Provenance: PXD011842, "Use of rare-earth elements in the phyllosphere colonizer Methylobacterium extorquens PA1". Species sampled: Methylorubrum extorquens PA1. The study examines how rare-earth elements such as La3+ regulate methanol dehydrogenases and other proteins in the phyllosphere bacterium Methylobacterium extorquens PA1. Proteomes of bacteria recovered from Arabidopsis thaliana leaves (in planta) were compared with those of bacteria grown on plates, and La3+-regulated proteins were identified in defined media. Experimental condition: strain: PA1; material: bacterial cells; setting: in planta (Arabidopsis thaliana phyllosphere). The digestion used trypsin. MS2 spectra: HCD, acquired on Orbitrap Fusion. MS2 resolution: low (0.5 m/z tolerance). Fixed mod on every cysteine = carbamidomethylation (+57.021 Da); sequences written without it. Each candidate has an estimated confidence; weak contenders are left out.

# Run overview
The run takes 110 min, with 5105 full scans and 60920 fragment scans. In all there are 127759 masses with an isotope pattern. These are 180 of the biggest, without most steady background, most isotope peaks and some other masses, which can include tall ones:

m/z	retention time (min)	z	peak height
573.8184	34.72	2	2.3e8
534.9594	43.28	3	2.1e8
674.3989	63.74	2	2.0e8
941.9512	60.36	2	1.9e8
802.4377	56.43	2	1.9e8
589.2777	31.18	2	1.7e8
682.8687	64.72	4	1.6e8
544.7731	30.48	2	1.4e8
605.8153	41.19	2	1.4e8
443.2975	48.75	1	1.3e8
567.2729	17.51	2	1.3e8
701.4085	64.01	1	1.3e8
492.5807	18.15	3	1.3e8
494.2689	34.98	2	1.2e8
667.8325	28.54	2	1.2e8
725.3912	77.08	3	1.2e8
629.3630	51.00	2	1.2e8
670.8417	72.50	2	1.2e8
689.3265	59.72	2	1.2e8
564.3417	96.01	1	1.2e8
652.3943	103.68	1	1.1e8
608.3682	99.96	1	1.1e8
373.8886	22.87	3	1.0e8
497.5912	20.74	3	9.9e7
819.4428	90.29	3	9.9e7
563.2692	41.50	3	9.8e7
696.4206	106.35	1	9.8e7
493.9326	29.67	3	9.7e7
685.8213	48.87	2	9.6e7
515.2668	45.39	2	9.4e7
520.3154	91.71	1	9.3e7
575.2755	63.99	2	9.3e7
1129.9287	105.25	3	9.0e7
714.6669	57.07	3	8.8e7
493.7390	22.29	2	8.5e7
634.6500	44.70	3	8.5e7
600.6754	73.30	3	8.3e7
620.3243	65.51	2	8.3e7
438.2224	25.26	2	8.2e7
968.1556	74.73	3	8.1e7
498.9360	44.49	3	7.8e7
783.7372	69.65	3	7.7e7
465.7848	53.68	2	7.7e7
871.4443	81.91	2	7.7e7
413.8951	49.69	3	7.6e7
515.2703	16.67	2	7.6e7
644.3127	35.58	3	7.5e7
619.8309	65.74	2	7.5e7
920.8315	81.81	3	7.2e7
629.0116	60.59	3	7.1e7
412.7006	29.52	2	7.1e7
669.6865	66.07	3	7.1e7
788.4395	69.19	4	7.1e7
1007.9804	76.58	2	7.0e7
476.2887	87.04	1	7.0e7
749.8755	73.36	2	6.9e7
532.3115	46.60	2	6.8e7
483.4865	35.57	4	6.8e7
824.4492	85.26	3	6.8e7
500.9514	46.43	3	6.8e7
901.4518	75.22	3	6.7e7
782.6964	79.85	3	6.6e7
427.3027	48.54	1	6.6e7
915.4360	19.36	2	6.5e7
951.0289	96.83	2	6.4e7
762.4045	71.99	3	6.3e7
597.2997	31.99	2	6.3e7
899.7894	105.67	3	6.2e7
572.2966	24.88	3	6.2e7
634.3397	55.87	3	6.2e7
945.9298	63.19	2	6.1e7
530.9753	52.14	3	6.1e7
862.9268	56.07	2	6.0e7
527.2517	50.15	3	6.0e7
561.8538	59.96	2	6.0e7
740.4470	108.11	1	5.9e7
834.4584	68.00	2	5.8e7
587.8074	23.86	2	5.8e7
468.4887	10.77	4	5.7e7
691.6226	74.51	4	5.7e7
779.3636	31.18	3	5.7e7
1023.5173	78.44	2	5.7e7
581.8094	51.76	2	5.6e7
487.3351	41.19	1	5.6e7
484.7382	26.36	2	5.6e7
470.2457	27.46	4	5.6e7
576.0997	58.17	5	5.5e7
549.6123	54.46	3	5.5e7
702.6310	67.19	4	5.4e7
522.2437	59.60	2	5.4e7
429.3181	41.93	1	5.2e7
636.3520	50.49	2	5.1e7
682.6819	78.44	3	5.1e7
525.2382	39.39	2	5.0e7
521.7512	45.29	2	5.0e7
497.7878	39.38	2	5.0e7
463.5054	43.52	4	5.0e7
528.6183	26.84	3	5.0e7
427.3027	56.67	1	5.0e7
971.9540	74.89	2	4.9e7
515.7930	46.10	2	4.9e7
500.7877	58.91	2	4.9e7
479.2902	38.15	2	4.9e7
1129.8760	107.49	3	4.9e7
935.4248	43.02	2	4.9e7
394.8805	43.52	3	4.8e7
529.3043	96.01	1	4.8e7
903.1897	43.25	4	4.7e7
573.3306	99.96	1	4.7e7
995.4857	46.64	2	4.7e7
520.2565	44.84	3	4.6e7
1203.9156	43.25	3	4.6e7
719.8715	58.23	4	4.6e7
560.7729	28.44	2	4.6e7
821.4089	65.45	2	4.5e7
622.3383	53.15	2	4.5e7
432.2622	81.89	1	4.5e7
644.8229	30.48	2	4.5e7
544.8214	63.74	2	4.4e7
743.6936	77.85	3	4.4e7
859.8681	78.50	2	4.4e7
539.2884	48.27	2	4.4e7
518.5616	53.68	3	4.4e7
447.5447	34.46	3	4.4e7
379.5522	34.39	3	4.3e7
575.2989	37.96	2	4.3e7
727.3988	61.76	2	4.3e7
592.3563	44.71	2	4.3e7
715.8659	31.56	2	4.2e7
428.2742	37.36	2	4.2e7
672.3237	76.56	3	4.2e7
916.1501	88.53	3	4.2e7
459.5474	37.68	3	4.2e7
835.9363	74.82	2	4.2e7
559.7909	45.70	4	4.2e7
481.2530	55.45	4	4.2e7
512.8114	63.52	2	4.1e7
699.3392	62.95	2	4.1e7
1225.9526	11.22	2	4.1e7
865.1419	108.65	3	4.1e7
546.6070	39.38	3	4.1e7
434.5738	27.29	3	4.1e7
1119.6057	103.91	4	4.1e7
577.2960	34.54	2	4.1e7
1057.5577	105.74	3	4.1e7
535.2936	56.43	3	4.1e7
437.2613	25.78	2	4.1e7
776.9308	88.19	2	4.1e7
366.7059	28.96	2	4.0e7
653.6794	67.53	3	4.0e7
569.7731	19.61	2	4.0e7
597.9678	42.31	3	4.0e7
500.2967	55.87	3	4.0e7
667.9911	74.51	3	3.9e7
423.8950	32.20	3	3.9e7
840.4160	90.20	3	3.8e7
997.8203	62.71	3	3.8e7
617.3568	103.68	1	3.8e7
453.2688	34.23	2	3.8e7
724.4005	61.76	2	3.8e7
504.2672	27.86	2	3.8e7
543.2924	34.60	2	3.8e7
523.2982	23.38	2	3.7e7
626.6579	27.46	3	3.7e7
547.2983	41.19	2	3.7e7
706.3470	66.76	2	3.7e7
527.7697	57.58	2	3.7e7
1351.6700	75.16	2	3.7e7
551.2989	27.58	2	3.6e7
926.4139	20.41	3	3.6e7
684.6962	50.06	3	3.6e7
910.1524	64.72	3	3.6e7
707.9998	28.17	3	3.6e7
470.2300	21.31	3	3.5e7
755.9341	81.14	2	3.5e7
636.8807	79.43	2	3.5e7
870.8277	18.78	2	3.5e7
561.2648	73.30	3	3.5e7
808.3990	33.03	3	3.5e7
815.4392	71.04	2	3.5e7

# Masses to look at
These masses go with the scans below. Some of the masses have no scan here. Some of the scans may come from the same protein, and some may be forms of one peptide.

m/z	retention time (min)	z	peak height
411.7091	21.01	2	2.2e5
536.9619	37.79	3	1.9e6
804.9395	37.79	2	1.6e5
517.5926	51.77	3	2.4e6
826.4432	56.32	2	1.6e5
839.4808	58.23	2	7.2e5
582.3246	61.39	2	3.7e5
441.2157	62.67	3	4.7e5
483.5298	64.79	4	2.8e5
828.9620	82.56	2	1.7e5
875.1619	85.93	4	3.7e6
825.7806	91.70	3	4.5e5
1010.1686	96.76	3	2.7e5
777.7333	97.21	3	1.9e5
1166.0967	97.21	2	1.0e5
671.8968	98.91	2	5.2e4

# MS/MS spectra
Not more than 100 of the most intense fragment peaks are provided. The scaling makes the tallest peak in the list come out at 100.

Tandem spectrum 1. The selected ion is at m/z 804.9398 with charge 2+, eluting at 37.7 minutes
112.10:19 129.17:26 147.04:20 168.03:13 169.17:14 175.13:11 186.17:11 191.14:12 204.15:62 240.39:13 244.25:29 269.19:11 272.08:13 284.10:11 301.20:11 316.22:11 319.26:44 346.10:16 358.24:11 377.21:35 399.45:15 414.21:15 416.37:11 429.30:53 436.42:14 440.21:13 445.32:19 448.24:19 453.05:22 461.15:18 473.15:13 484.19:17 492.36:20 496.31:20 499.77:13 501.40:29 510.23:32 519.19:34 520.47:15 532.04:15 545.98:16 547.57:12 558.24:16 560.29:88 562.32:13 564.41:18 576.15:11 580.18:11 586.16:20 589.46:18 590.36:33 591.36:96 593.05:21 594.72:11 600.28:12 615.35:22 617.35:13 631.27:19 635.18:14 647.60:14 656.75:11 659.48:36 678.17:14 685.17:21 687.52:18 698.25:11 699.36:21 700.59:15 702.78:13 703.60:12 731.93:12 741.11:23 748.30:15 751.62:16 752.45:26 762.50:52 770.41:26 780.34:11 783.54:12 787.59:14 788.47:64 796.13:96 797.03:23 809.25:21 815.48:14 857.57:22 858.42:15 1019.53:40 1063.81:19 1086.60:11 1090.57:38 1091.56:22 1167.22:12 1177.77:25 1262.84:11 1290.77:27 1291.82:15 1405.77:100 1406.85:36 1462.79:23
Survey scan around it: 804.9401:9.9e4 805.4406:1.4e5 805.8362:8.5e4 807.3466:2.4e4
Peak identities:
129.17	y1-H2O
147.04	y1
186.17	y2-H2O
204.15	y2
301.20	y3-H2O
319.26	y3
429.30	y9++
496.31	b4
510.23	b10++
519.19	y5
590.36	y6
752.45	b7
796.13	p-H2O++
857.57	y9
858.42	y9 isotope
1019.53	b10
1090.57	b11
1091.56	b11 isotope
1177.77	b12
1290.77	b13
1291.82	b13 isotope
1405.77	b14
1406.85	b14 isotope
1462.79	b15
Match: LREPAGQGPIASIDGK, 99%

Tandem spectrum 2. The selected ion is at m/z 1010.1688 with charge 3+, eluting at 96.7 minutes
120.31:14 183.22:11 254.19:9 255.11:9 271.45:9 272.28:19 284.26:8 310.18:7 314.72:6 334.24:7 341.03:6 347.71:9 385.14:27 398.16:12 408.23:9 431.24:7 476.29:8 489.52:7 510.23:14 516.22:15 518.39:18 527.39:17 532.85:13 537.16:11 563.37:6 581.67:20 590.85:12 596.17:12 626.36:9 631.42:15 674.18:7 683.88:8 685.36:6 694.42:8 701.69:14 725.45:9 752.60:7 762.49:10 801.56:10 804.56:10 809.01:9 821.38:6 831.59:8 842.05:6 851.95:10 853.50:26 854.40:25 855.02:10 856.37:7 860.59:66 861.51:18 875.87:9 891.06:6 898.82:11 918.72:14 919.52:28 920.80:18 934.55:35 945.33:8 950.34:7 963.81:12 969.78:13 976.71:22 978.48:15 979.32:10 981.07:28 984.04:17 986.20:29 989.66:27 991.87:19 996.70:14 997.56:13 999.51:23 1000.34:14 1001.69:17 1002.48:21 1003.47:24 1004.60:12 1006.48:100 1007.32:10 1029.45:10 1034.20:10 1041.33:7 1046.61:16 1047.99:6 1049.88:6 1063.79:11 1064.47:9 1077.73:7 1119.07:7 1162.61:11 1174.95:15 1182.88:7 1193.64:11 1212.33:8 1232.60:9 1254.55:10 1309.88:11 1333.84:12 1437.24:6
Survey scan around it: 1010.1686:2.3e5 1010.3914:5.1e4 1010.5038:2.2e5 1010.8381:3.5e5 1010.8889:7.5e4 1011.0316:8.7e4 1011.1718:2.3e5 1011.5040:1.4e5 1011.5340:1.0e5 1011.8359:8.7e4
Peak identities:
254.19	y2-H2O
272.28	y2
334.24	b3-H2O
516.22	y4
631.42	y5
831.59	y7
853.50	b7
860.59	y16++
918.72	b16++
989.66	y9
1046.61	y10
1162.61	b10
1193.64	y11
1309.88	b11
1437.24	y26-H2O++
Match: HLTVIECPIVFPGENEFGASSIDMLPR, 99%

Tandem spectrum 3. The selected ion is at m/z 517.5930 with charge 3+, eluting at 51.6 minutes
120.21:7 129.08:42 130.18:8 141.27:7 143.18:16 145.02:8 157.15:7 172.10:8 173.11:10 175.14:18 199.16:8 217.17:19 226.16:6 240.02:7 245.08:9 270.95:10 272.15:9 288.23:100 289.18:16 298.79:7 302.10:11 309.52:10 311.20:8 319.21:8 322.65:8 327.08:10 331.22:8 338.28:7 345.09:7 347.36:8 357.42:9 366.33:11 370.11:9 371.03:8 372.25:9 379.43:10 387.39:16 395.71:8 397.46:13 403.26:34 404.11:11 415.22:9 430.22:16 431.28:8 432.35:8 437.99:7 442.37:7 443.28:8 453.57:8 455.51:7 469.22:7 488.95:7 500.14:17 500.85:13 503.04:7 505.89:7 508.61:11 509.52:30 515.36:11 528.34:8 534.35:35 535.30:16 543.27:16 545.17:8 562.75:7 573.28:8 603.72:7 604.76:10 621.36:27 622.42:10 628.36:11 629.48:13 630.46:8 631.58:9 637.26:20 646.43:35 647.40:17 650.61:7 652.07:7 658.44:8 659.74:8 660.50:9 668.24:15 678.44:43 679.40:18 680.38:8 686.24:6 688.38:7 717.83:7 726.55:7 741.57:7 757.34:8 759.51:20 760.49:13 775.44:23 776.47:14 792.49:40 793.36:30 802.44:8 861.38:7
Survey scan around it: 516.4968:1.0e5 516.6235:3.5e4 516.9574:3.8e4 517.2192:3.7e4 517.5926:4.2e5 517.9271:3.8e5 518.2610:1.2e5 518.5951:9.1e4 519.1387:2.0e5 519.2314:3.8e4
Peak identities: none made
Match: unassigned

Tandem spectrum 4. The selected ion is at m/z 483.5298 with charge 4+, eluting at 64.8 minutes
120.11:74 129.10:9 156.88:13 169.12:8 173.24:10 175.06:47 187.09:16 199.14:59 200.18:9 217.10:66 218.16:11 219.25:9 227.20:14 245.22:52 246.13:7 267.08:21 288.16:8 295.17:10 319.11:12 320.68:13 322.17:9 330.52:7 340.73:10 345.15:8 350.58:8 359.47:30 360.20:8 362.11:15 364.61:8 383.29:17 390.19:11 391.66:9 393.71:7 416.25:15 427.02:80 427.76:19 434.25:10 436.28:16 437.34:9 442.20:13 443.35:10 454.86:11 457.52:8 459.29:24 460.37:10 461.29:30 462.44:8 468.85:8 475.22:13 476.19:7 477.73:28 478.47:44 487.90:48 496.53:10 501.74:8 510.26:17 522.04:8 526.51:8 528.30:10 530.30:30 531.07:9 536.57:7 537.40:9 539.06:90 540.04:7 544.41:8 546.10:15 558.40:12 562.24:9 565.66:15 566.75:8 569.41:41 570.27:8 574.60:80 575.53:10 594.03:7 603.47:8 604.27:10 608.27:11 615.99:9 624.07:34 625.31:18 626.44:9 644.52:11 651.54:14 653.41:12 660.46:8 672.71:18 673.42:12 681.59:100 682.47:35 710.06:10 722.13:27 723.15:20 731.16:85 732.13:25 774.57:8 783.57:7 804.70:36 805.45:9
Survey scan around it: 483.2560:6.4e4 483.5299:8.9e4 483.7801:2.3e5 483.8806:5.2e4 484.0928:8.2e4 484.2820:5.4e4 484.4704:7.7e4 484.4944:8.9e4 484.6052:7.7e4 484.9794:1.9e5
Peak identities: none made
Match: none found

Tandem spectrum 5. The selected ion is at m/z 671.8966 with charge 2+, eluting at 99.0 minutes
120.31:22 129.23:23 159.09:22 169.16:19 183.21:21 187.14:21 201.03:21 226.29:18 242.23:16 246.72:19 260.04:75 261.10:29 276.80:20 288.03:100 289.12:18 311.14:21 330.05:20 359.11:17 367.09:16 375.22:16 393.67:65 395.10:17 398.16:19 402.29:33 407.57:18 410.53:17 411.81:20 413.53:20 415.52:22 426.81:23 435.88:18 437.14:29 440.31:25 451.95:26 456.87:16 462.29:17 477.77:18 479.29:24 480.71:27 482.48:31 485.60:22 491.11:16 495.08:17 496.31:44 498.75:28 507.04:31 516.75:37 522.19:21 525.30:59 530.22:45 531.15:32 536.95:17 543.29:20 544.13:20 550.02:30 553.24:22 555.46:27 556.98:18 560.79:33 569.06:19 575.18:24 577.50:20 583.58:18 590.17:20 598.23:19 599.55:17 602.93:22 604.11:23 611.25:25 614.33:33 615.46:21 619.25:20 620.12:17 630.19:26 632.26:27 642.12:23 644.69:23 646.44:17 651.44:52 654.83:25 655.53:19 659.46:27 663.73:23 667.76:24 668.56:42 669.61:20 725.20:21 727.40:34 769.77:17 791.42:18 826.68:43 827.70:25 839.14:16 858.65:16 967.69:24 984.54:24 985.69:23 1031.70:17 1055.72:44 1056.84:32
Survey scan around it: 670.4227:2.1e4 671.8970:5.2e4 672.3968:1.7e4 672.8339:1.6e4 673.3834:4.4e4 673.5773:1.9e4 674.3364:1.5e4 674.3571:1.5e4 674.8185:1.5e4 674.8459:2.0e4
Peak identities:
159.09	imm W
260.04	a2
288.03	b2 or y2
359.11	b3 or y3
398.16	b4-H2O
525.30	y5-H2O
543.29	y5
598.23	b6-H2O
614.33	y6
727.40	y7
826.68	y8
827.70	y8 isotope
984.54	y10 or b10
1055.72	y11
1056.84	y11 isotope
Match: TWAGTVLAALALR, 99%

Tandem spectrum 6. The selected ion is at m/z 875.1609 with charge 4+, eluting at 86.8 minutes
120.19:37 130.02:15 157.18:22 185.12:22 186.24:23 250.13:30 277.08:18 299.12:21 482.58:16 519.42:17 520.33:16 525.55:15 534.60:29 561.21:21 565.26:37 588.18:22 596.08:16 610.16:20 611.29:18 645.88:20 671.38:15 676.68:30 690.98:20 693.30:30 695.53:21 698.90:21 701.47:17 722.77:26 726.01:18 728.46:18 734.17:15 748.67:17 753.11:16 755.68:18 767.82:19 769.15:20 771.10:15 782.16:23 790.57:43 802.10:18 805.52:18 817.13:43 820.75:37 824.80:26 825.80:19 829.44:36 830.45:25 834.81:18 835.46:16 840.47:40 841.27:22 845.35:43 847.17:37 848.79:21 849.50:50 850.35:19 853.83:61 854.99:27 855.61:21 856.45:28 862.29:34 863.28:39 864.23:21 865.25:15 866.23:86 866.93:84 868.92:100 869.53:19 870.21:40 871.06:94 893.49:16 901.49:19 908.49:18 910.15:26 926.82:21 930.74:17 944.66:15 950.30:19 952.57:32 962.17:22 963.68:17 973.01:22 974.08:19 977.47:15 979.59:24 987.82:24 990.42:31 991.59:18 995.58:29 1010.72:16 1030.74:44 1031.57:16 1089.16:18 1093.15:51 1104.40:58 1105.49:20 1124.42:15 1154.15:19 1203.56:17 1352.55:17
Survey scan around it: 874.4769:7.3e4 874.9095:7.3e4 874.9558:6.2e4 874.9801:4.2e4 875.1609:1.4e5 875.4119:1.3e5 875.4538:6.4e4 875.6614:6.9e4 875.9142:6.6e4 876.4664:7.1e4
Peak identities: none made
Match: no reliable match

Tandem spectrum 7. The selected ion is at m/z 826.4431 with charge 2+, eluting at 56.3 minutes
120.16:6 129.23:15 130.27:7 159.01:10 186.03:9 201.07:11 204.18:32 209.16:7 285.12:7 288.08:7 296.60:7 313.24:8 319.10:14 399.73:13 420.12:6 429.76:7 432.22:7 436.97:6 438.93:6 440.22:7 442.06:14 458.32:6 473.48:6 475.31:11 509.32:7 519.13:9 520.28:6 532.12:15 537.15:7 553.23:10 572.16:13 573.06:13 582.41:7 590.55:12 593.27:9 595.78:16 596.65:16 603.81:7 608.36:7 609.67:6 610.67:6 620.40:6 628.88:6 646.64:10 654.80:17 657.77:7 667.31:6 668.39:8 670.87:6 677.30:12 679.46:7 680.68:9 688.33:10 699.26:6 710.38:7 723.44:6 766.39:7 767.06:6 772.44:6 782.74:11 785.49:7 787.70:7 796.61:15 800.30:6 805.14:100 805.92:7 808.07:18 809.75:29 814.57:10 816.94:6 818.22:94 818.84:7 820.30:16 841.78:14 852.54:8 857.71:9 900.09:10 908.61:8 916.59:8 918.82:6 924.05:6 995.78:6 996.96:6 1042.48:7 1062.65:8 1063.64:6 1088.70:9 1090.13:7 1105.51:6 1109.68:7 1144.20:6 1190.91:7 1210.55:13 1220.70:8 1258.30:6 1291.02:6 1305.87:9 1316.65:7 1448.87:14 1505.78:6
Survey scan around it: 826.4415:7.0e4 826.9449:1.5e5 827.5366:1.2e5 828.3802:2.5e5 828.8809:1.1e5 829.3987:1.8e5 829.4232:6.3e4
Relative to scan 1, this peptide measures about 43.01 Da heavier. Recurring here: that scan's y2, y3, y5 and y6. Moved by the same mass: that scan's b10 to 1062.65, b12 to 1220.70, b14 to 1448.87, b15 to 1505.78.
Peak identities:
129.23	a1 or y1-H2O
186.03	y2-H2O
204.18	y2
285.12	a2
313.24	b2
319.10	y3
432.22	y4
442.06	b3
475.31	b9++
519.13	y5
572.16	y6-H2O
582.41	a5
590.55	y6
593.27	b5-NH3
667.31	b6
800.30	y8
852.54	b8
1042.48	y11
1062.65	b10
1063.64	b10 isotope
1210.55	y13
1220.70	b12
1316.65	b13-NH3
1448.87	b14
1505.78	b15
Match: [+43.0058]-LREPAGQGPIASIDGK, 80%

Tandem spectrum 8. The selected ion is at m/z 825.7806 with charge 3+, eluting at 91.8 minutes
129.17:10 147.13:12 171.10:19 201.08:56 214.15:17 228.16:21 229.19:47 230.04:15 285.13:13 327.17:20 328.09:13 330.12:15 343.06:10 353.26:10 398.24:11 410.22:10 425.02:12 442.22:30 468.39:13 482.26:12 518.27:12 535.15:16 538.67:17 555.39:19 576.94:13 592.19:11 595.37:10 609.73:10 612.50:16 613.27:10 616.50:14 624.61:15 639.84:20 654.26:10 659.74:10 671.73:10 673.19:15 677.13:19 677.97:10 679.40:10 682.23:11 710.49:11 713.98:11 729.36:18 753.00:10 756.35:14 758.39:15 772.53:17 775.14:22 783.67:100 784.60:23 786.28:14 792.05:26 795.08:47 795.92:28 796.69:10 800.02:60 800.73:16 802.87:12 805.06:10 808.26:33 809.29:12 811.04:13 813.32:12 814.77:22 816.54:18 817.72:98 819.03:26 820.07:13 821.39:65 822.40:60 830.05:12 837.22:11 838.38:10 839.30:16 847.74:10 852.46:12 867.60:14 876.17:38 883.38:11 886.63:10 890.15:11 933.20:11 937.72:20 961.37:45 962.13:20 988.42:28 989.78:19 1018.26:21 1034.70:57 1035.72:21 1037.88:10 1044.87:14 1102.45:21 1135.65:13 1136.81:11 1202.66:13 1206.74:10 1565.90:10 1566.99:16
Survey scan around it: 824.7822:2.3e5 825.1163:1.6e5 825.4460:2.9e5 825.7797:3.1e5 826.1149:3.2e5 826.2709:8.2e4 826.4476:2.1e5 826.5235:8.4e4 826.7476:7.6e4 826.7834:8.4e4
Peak identities:
129.17	y1-H2O
147.13	y1
201.08	a2
229.19	b2
442.22	b4
555.39	b5
612.50	b6
616.50	y6
729.36	y7
783.67	y15++
847.74	y16++
876.17	y17++
937.72	y9
961.37	y19++
1034.70	y10
1035.72	y10 isotope
1044.87	b20++
1135.65	y11
1136.81	y11 isotope
1206.74	y12
1565.90	y15
Match: DIVNLGIGQPDFATPAHIVEAGIK, 99%

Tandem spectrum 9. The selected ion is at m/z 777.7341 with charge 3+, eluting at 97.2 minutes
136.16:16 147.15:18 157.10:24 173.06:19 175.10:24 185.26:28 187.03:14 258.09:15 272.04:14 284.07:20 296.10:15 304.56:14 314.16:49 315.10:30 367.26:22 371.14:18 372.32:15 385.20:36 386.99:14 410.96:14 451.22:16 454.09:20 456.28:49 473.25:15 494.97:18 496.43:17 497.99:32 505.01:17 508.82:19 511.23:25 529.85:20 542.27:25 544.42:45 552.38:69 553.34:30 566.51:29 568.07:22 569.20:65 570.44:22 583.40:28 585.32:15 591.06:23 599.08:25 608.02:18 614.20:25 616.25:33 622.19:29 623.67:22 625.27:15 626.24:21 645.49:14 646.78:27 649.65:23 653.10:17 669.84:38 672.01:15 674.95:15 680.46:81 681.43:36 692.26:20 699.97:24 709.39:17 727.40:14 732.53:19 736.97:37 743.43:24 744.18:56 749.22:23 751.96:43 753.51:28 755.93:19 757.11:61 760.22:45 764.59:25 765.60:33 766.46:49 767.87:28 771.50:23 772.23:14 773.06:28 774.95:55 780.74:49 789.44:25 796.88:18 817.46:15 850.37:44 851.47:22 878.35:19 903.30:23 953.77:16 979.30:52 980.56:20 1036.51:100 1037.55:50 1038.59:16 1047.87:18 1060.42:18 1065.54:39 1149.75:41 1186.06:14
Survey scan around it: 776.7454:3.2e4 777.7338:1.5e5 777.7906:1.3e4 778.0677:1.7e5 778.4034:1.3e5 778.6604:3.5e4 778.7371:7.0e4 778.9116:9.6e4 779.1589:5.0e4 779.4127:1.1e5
Peak identities:
157.10	a2 or y1-H2O
175.10	y1
185.26	b2
296.10	b3-H2O
314.16	b3
451.22	y3
542.27	b12++
552.38	y4
553.34	y4 isotope
569.20	b6
626.24	b7
680.46	y5
681.43	y5 isotope
850.37	y7
851.47	y7 isotope
979.30	y8
1036.51	y9
1037.55	y9 isotope
1149.75	y10
Match: IAEIAAGPDASSVLGEAVQTFER, 98%

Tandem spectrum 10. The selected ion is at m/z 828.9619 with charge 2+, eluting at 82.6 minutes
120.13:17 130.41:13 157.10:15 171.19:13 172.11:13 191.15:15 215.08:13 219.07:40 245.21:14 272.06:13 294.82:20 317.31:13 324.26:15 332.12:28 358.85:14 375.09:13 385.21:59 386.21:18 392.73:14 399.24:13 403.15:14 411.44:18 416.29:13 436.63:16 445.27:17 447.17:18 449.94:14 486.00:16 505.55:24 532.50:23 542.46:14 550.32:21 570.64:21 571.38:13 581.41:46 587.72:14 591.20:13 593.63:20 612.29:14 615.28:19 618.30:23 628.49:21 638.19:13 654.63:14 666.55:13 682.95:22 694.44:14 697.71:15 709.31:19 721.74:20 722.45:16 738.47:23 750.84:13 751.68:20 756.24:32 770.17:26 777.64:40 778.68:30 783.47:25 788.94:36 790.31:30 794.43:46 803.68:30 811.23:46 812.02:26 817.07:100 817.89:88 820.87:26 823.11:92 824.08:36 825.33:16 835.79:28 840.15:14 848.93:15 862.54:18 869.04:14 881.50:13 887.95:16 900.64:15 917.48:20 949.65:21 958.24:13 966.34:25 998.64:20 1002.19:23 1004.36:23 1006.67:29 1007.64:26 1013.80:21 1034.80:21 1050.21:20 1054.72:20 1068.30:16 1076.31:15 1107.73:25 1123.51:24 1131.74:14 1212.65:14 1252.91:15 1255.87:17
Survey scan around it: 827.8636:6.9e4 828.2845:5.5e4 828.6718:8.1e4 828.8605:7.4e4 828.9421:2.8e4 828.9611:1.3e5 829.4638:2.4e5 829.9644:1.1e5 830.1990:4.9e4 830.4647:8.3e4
Peak identities:
120.13	imm F
157.10	y1-H2O
191.15	a2
219.07	b2
332.12	b3
385.21	y3
386.21	y3 isotope
403.15	b4
550.32	b5
581.41	y5
777.64	y7
949.65	y9
1006.67	y10
1107.73	y11
Match: SMIAFTGATPVPVPIR, 90%

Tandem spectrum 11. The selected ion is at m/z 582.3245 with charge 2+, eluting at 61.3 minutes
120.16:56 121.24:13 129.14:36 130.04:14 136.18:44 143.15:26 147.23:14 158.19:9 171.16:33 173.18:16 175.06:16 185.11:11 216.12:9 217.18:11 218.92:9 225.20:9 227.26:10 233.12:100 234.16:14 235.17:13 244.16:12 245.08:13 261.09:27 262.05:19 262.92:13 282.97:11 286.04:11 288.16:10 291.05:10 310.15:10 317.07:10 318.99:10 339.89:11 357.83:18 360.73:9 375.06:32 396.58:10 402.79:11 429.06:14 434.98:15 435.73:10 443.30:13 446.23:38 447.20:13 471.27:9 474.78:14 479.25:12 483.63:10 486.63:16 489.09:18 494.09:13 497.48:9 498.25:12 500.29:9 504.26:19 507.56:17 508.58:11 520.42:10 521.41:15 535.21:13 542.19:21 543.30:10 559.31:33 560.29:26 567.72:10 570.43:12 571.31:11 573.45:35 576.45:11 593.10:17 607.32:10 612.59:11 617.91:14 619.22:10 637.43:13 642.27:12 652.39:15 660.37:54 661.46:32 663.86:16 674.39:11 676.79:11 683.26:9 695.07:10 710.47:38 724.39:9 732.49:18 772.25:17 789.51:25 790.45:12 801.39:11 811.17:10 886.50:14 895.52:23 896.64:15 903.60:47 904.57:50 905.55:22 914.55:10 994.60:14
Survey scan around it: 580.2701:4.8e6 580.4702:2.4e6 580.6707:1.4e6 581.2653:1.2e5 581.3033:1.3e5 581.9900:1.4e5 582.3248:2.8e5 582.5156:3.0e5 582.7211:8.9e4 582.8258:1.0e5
Peak identities:
120.16	imm F
175.06	y1
233.12	a2
261.09	b2
288.16	y2
375.06	y3 or b3
446.23	y4
447.20	y4 isotope
504.26	b4
559.31	y5
573.45	p-H2O++
660.37	y6
789.51	y7 or b7
903.60	y8
Match: LFNETIASLR, 99%

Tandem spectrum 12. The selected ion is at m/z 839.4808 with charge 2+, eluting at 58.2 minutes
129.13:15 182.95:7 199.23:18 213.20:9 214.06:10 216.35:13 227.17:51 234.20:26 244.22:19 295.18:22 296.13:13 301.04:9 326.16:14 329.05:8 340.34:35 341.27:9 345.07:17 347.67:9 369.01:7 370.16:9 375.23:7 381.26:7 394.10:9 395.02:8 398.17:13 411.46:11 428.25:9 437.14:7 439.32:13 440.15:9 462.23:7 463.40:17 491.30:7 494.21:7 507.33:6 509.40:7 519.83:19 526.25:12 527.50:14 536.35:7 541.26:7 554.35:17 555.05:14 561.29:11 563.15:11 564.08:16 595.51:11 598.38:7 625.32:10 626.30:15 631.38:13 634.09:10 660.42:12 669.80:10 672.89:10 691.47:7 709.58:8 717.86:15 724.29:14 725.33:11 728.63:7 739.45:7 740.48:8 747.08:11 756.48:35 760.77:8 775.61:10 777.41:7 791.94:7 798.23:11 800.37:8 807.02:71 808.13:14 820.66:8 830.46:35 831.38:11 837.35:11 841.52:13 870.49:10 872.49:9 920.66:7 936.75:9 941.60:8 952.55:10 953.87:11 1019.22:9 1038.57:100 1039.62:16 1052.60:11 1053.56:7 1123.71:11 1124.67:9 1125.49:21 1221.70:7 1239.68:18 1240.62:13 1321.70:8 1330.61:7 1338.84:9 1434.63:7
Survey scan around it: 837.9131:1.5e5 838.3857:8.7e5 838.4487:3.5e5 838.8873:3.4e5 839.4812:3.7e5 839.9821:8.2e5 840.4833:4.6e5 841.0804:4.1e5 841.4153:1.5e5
Peak identities:
129.13	y1-H2O
199.23	a2
227.17	b2
244.22	y2
340.34	b3
439.32	b4
462.23	y10-H2O++
519.83	y11++
536.35	b5-NH3
541.26	y6-NH3
709.58	a7
739.45	y8-NH3
756.48	y8
830.46	p-H2O++
870.49	y9
941.60	y10
1038.57	y11
1039.62	y11 isotope
1125.49	y12
1221.70	y13-H2O
1239.68	y13
1240.62	y13 isotope
1321.70	y14-NH3
1338.84	y14
Match: LLIVNSPANPTGGVTPK, 99%

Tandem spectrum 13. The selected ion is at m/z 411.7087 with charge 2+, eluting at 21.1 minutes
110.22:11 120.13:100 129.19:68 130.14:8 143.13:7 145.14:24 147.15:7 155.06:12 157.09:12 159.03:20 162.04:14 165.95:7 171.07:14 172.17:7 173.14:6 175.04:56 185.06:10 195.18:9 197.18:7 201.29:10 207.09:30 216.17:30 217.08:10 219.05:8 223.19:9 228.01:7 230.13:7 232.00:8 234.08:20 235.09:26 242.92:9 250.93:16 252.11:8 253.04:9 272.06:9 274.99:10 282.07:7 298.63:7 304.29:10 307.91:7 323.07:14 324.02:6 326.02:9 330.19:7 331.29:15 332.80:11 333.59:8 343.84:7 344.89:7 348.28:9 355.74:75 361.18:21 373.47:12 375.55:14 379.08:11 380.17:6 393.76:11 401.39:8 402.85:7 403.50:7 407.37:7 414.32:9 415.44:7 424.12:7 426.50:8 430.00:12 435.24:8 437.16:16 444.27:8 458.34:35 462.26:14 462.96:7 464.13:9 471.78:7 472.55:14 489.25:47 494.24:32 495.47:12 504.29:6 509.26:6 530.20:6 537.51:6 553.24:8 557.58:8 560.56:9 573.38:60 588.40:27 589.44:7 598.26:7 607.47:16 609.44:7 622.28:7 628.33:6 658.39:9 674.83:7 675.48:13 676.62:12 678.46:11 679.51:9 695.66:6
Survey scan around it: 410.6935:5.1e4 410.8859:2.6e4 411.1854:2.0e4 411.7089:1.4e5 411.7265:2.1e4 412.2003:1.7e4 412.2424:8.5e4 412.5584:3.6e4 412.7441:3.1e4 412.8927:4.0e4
Peak identities:
157.09	y1-H2O
175.04	y1
207.09	a2
235.09	b2
304.29	y2
361.18	y3
444.27	b4-H2O
462.26	b4
489.25	y4
588.40	y5
589.44	y5 isotope
675.48	y6
Match: FSVQGER, 99%

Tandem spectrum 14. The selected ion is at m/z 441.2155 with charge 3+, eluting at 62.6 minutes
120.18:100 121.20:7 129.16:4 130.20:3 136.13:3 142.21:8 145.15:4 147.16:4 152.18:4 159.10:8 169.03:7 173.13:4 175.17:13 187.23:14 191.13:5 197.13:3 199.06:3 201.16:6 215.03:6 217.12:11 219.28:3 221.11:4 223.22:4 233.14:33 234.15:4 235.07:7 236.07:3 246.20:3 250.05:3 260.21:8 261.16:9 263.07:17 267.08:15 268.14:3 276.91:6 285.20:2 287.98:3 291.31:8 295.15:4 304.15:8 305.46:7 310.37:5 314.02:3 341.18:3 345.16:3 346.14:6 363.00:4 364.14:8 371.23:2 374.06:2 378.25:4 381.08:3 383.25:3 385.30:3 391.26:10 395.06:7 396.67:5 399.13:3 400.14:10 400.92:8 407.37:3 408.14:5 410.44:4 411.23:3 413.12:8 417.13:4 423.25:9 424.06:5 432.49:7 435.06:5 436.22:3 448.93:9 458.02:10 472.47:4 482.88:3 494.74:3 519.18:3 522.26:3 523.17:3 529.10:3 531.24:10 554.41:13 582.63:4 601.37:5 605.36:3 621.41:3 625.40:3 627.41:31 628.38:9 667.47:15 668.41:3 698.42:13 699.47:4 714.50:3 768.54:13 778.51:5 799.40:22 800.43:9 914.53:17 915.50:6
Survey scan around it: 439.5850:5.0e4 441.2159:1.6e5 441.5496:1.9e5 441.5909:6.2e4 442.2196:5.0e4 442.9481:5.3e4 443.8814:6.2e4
Peak identities:
120.18	imm F
159.10	imm W
175.17	y1
233.14	a2
261.16	b2
391.26	y6-H2O++ or b3-NH3
400.14	y6++
423.25	y3-H2O
448.93	y7-H2O++
458.02	y7++
531.24	y8++
627.41	y4
628.38	y4 isotope
698.42	y5
699.47	y5 isotope
799.40	y6
800.43	y6 isotope
914.53	y7
915.50	y7 isotope
Match: LFFDTAWHER, 99%

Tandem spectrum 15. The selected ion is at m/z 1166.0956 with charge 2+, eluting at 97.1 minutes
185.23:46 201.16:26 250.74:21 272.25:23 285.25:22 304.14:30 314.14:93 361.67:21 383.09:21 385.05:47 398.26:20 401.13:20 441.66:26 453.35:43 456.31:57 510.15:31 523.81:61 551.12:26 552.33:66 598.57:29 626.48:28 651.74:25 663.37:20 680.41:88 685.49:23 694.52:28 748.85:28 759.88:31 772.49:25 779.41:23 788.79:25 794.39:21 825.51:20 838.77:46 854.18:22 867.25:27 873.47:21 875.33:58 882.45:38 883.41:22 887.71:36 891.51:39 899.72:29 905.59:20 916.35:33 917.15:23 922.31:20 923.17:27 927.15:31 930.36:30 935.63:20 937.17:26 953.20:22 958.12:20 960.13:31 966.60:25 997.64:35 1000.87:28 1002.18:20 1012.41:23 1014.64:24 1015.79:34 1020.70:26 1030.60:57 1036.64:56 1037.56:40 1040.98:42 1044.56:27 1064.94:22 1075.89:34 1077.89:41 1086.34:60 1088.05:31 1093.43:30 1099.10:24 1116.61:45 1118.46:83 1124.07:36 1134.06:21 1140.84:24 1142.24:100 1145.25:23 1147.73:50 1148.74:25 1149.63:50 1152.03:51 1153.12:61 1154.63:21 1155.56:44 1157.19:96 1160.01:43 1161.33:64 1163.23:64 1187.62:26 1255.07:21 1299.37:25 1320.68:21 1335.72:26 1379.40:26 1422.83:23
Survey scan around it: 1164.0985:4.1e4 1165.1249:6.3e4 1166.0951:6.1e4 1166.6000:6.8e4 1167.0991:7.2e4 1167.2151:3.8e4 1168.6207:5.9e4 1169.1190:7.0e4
The same neutral mass as scan 9, at another charge and at about the same time. The peaks in common include scan 9's b2, b3, b7, y4, y5, y9 and y10.
Peak identities:
185.23	b2
304.14	y2
314.14	b3
552.33	y4
626.48	b7
663.37	y5-NH3
680.41	y5
779.41	y6
891.51	b10-H2O
953.20	y19++
1036.64	y9
1037.56	y9 isotope
1149.63	y10
1154.63	a13
1157.19	p-H2O++
1335.72	y12
1422.83	y13
Match: IAEIAAGPDASSVLGEAVQTFER, 99%

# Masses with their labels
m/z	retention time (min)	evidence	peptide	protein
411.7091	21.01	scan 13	FSVQGER	M3 family oligoendopeptidase (A0AAX3W9E2)
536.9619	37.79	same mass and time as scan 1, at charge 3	LREPAGQGPIASIDGK	nuoD
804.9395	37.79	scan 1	LREPAGQGPIASIDGK	nuoD
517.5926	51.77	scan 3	unlabelled	-
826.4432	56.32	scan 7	[+43.0058]-LREPAGQGPIASIDGK (uncertain)	nuoD, if the peptide is right
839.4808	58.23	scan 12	LLIVNSPANPTGGVTPK	Aminotransferase (A0A2N9AR96)
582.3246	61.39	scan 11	LFNETIASLR	M3 family oligoendopeptidase (A0AAX3W9E2)
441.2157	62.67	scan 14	LFFDTAWHER	Uncharacterized protein (A0A2N9AW06)
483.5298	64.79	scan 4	unlabelled	-
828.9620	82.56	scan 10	SMIAFTGATPVPVPIR	Aminotransferase (A0A2N9AR96)
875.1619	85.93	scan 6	unlabelled	-
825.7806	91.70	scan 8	DIVNLGIGQPDFATPAHIVEAGIK	Aminotransferase (A0A2N9AR96)
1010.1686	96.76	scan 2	HLTVIECPIVFPGENEFGASSIDMLPR	Uncharacterized protein (A0A2N9AW06)
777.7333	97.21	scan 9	IAEIAAGPDASSVLGEAVQTFER	M3 family oligoendopeptidase (A0AAX3W9E2)
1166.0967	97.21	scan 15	IAEIAAGPDASSVLGEAVQTFER	M3 family oligoendopeptidase (A0AAX3W9E2)
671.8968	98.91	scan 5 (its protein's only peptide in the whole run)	TWAGTVLAALALR	DNA topoisomerase (A0AAX3WKE6) (rests on one peptide)

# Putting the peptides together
- Scans 2 and 14: 2 peptides of Uncharacterized protein (TK0001_4918, A0A2N9AW06, Methylorubrum extorquens). These scans cover residues 7-33 and 66-75 of its 97 residues.
- Scans 8, 10 and 12: 3 peptides of Aminotransferase (TK0001_3305, A0A2N9AR96, Methylorubrum extorquens). These scans cover residues 32-55, 130-145 and 167-183 of its 393 residues.
- Scans 9, 11, 13 and 15: 3 peptides of M3 family oligoendopeptidase (KEC54_15475, A0AAX3W9E2, Methylorubrum extorquens). These scans cover residues 75-97 and 204-220 of its 625 residues.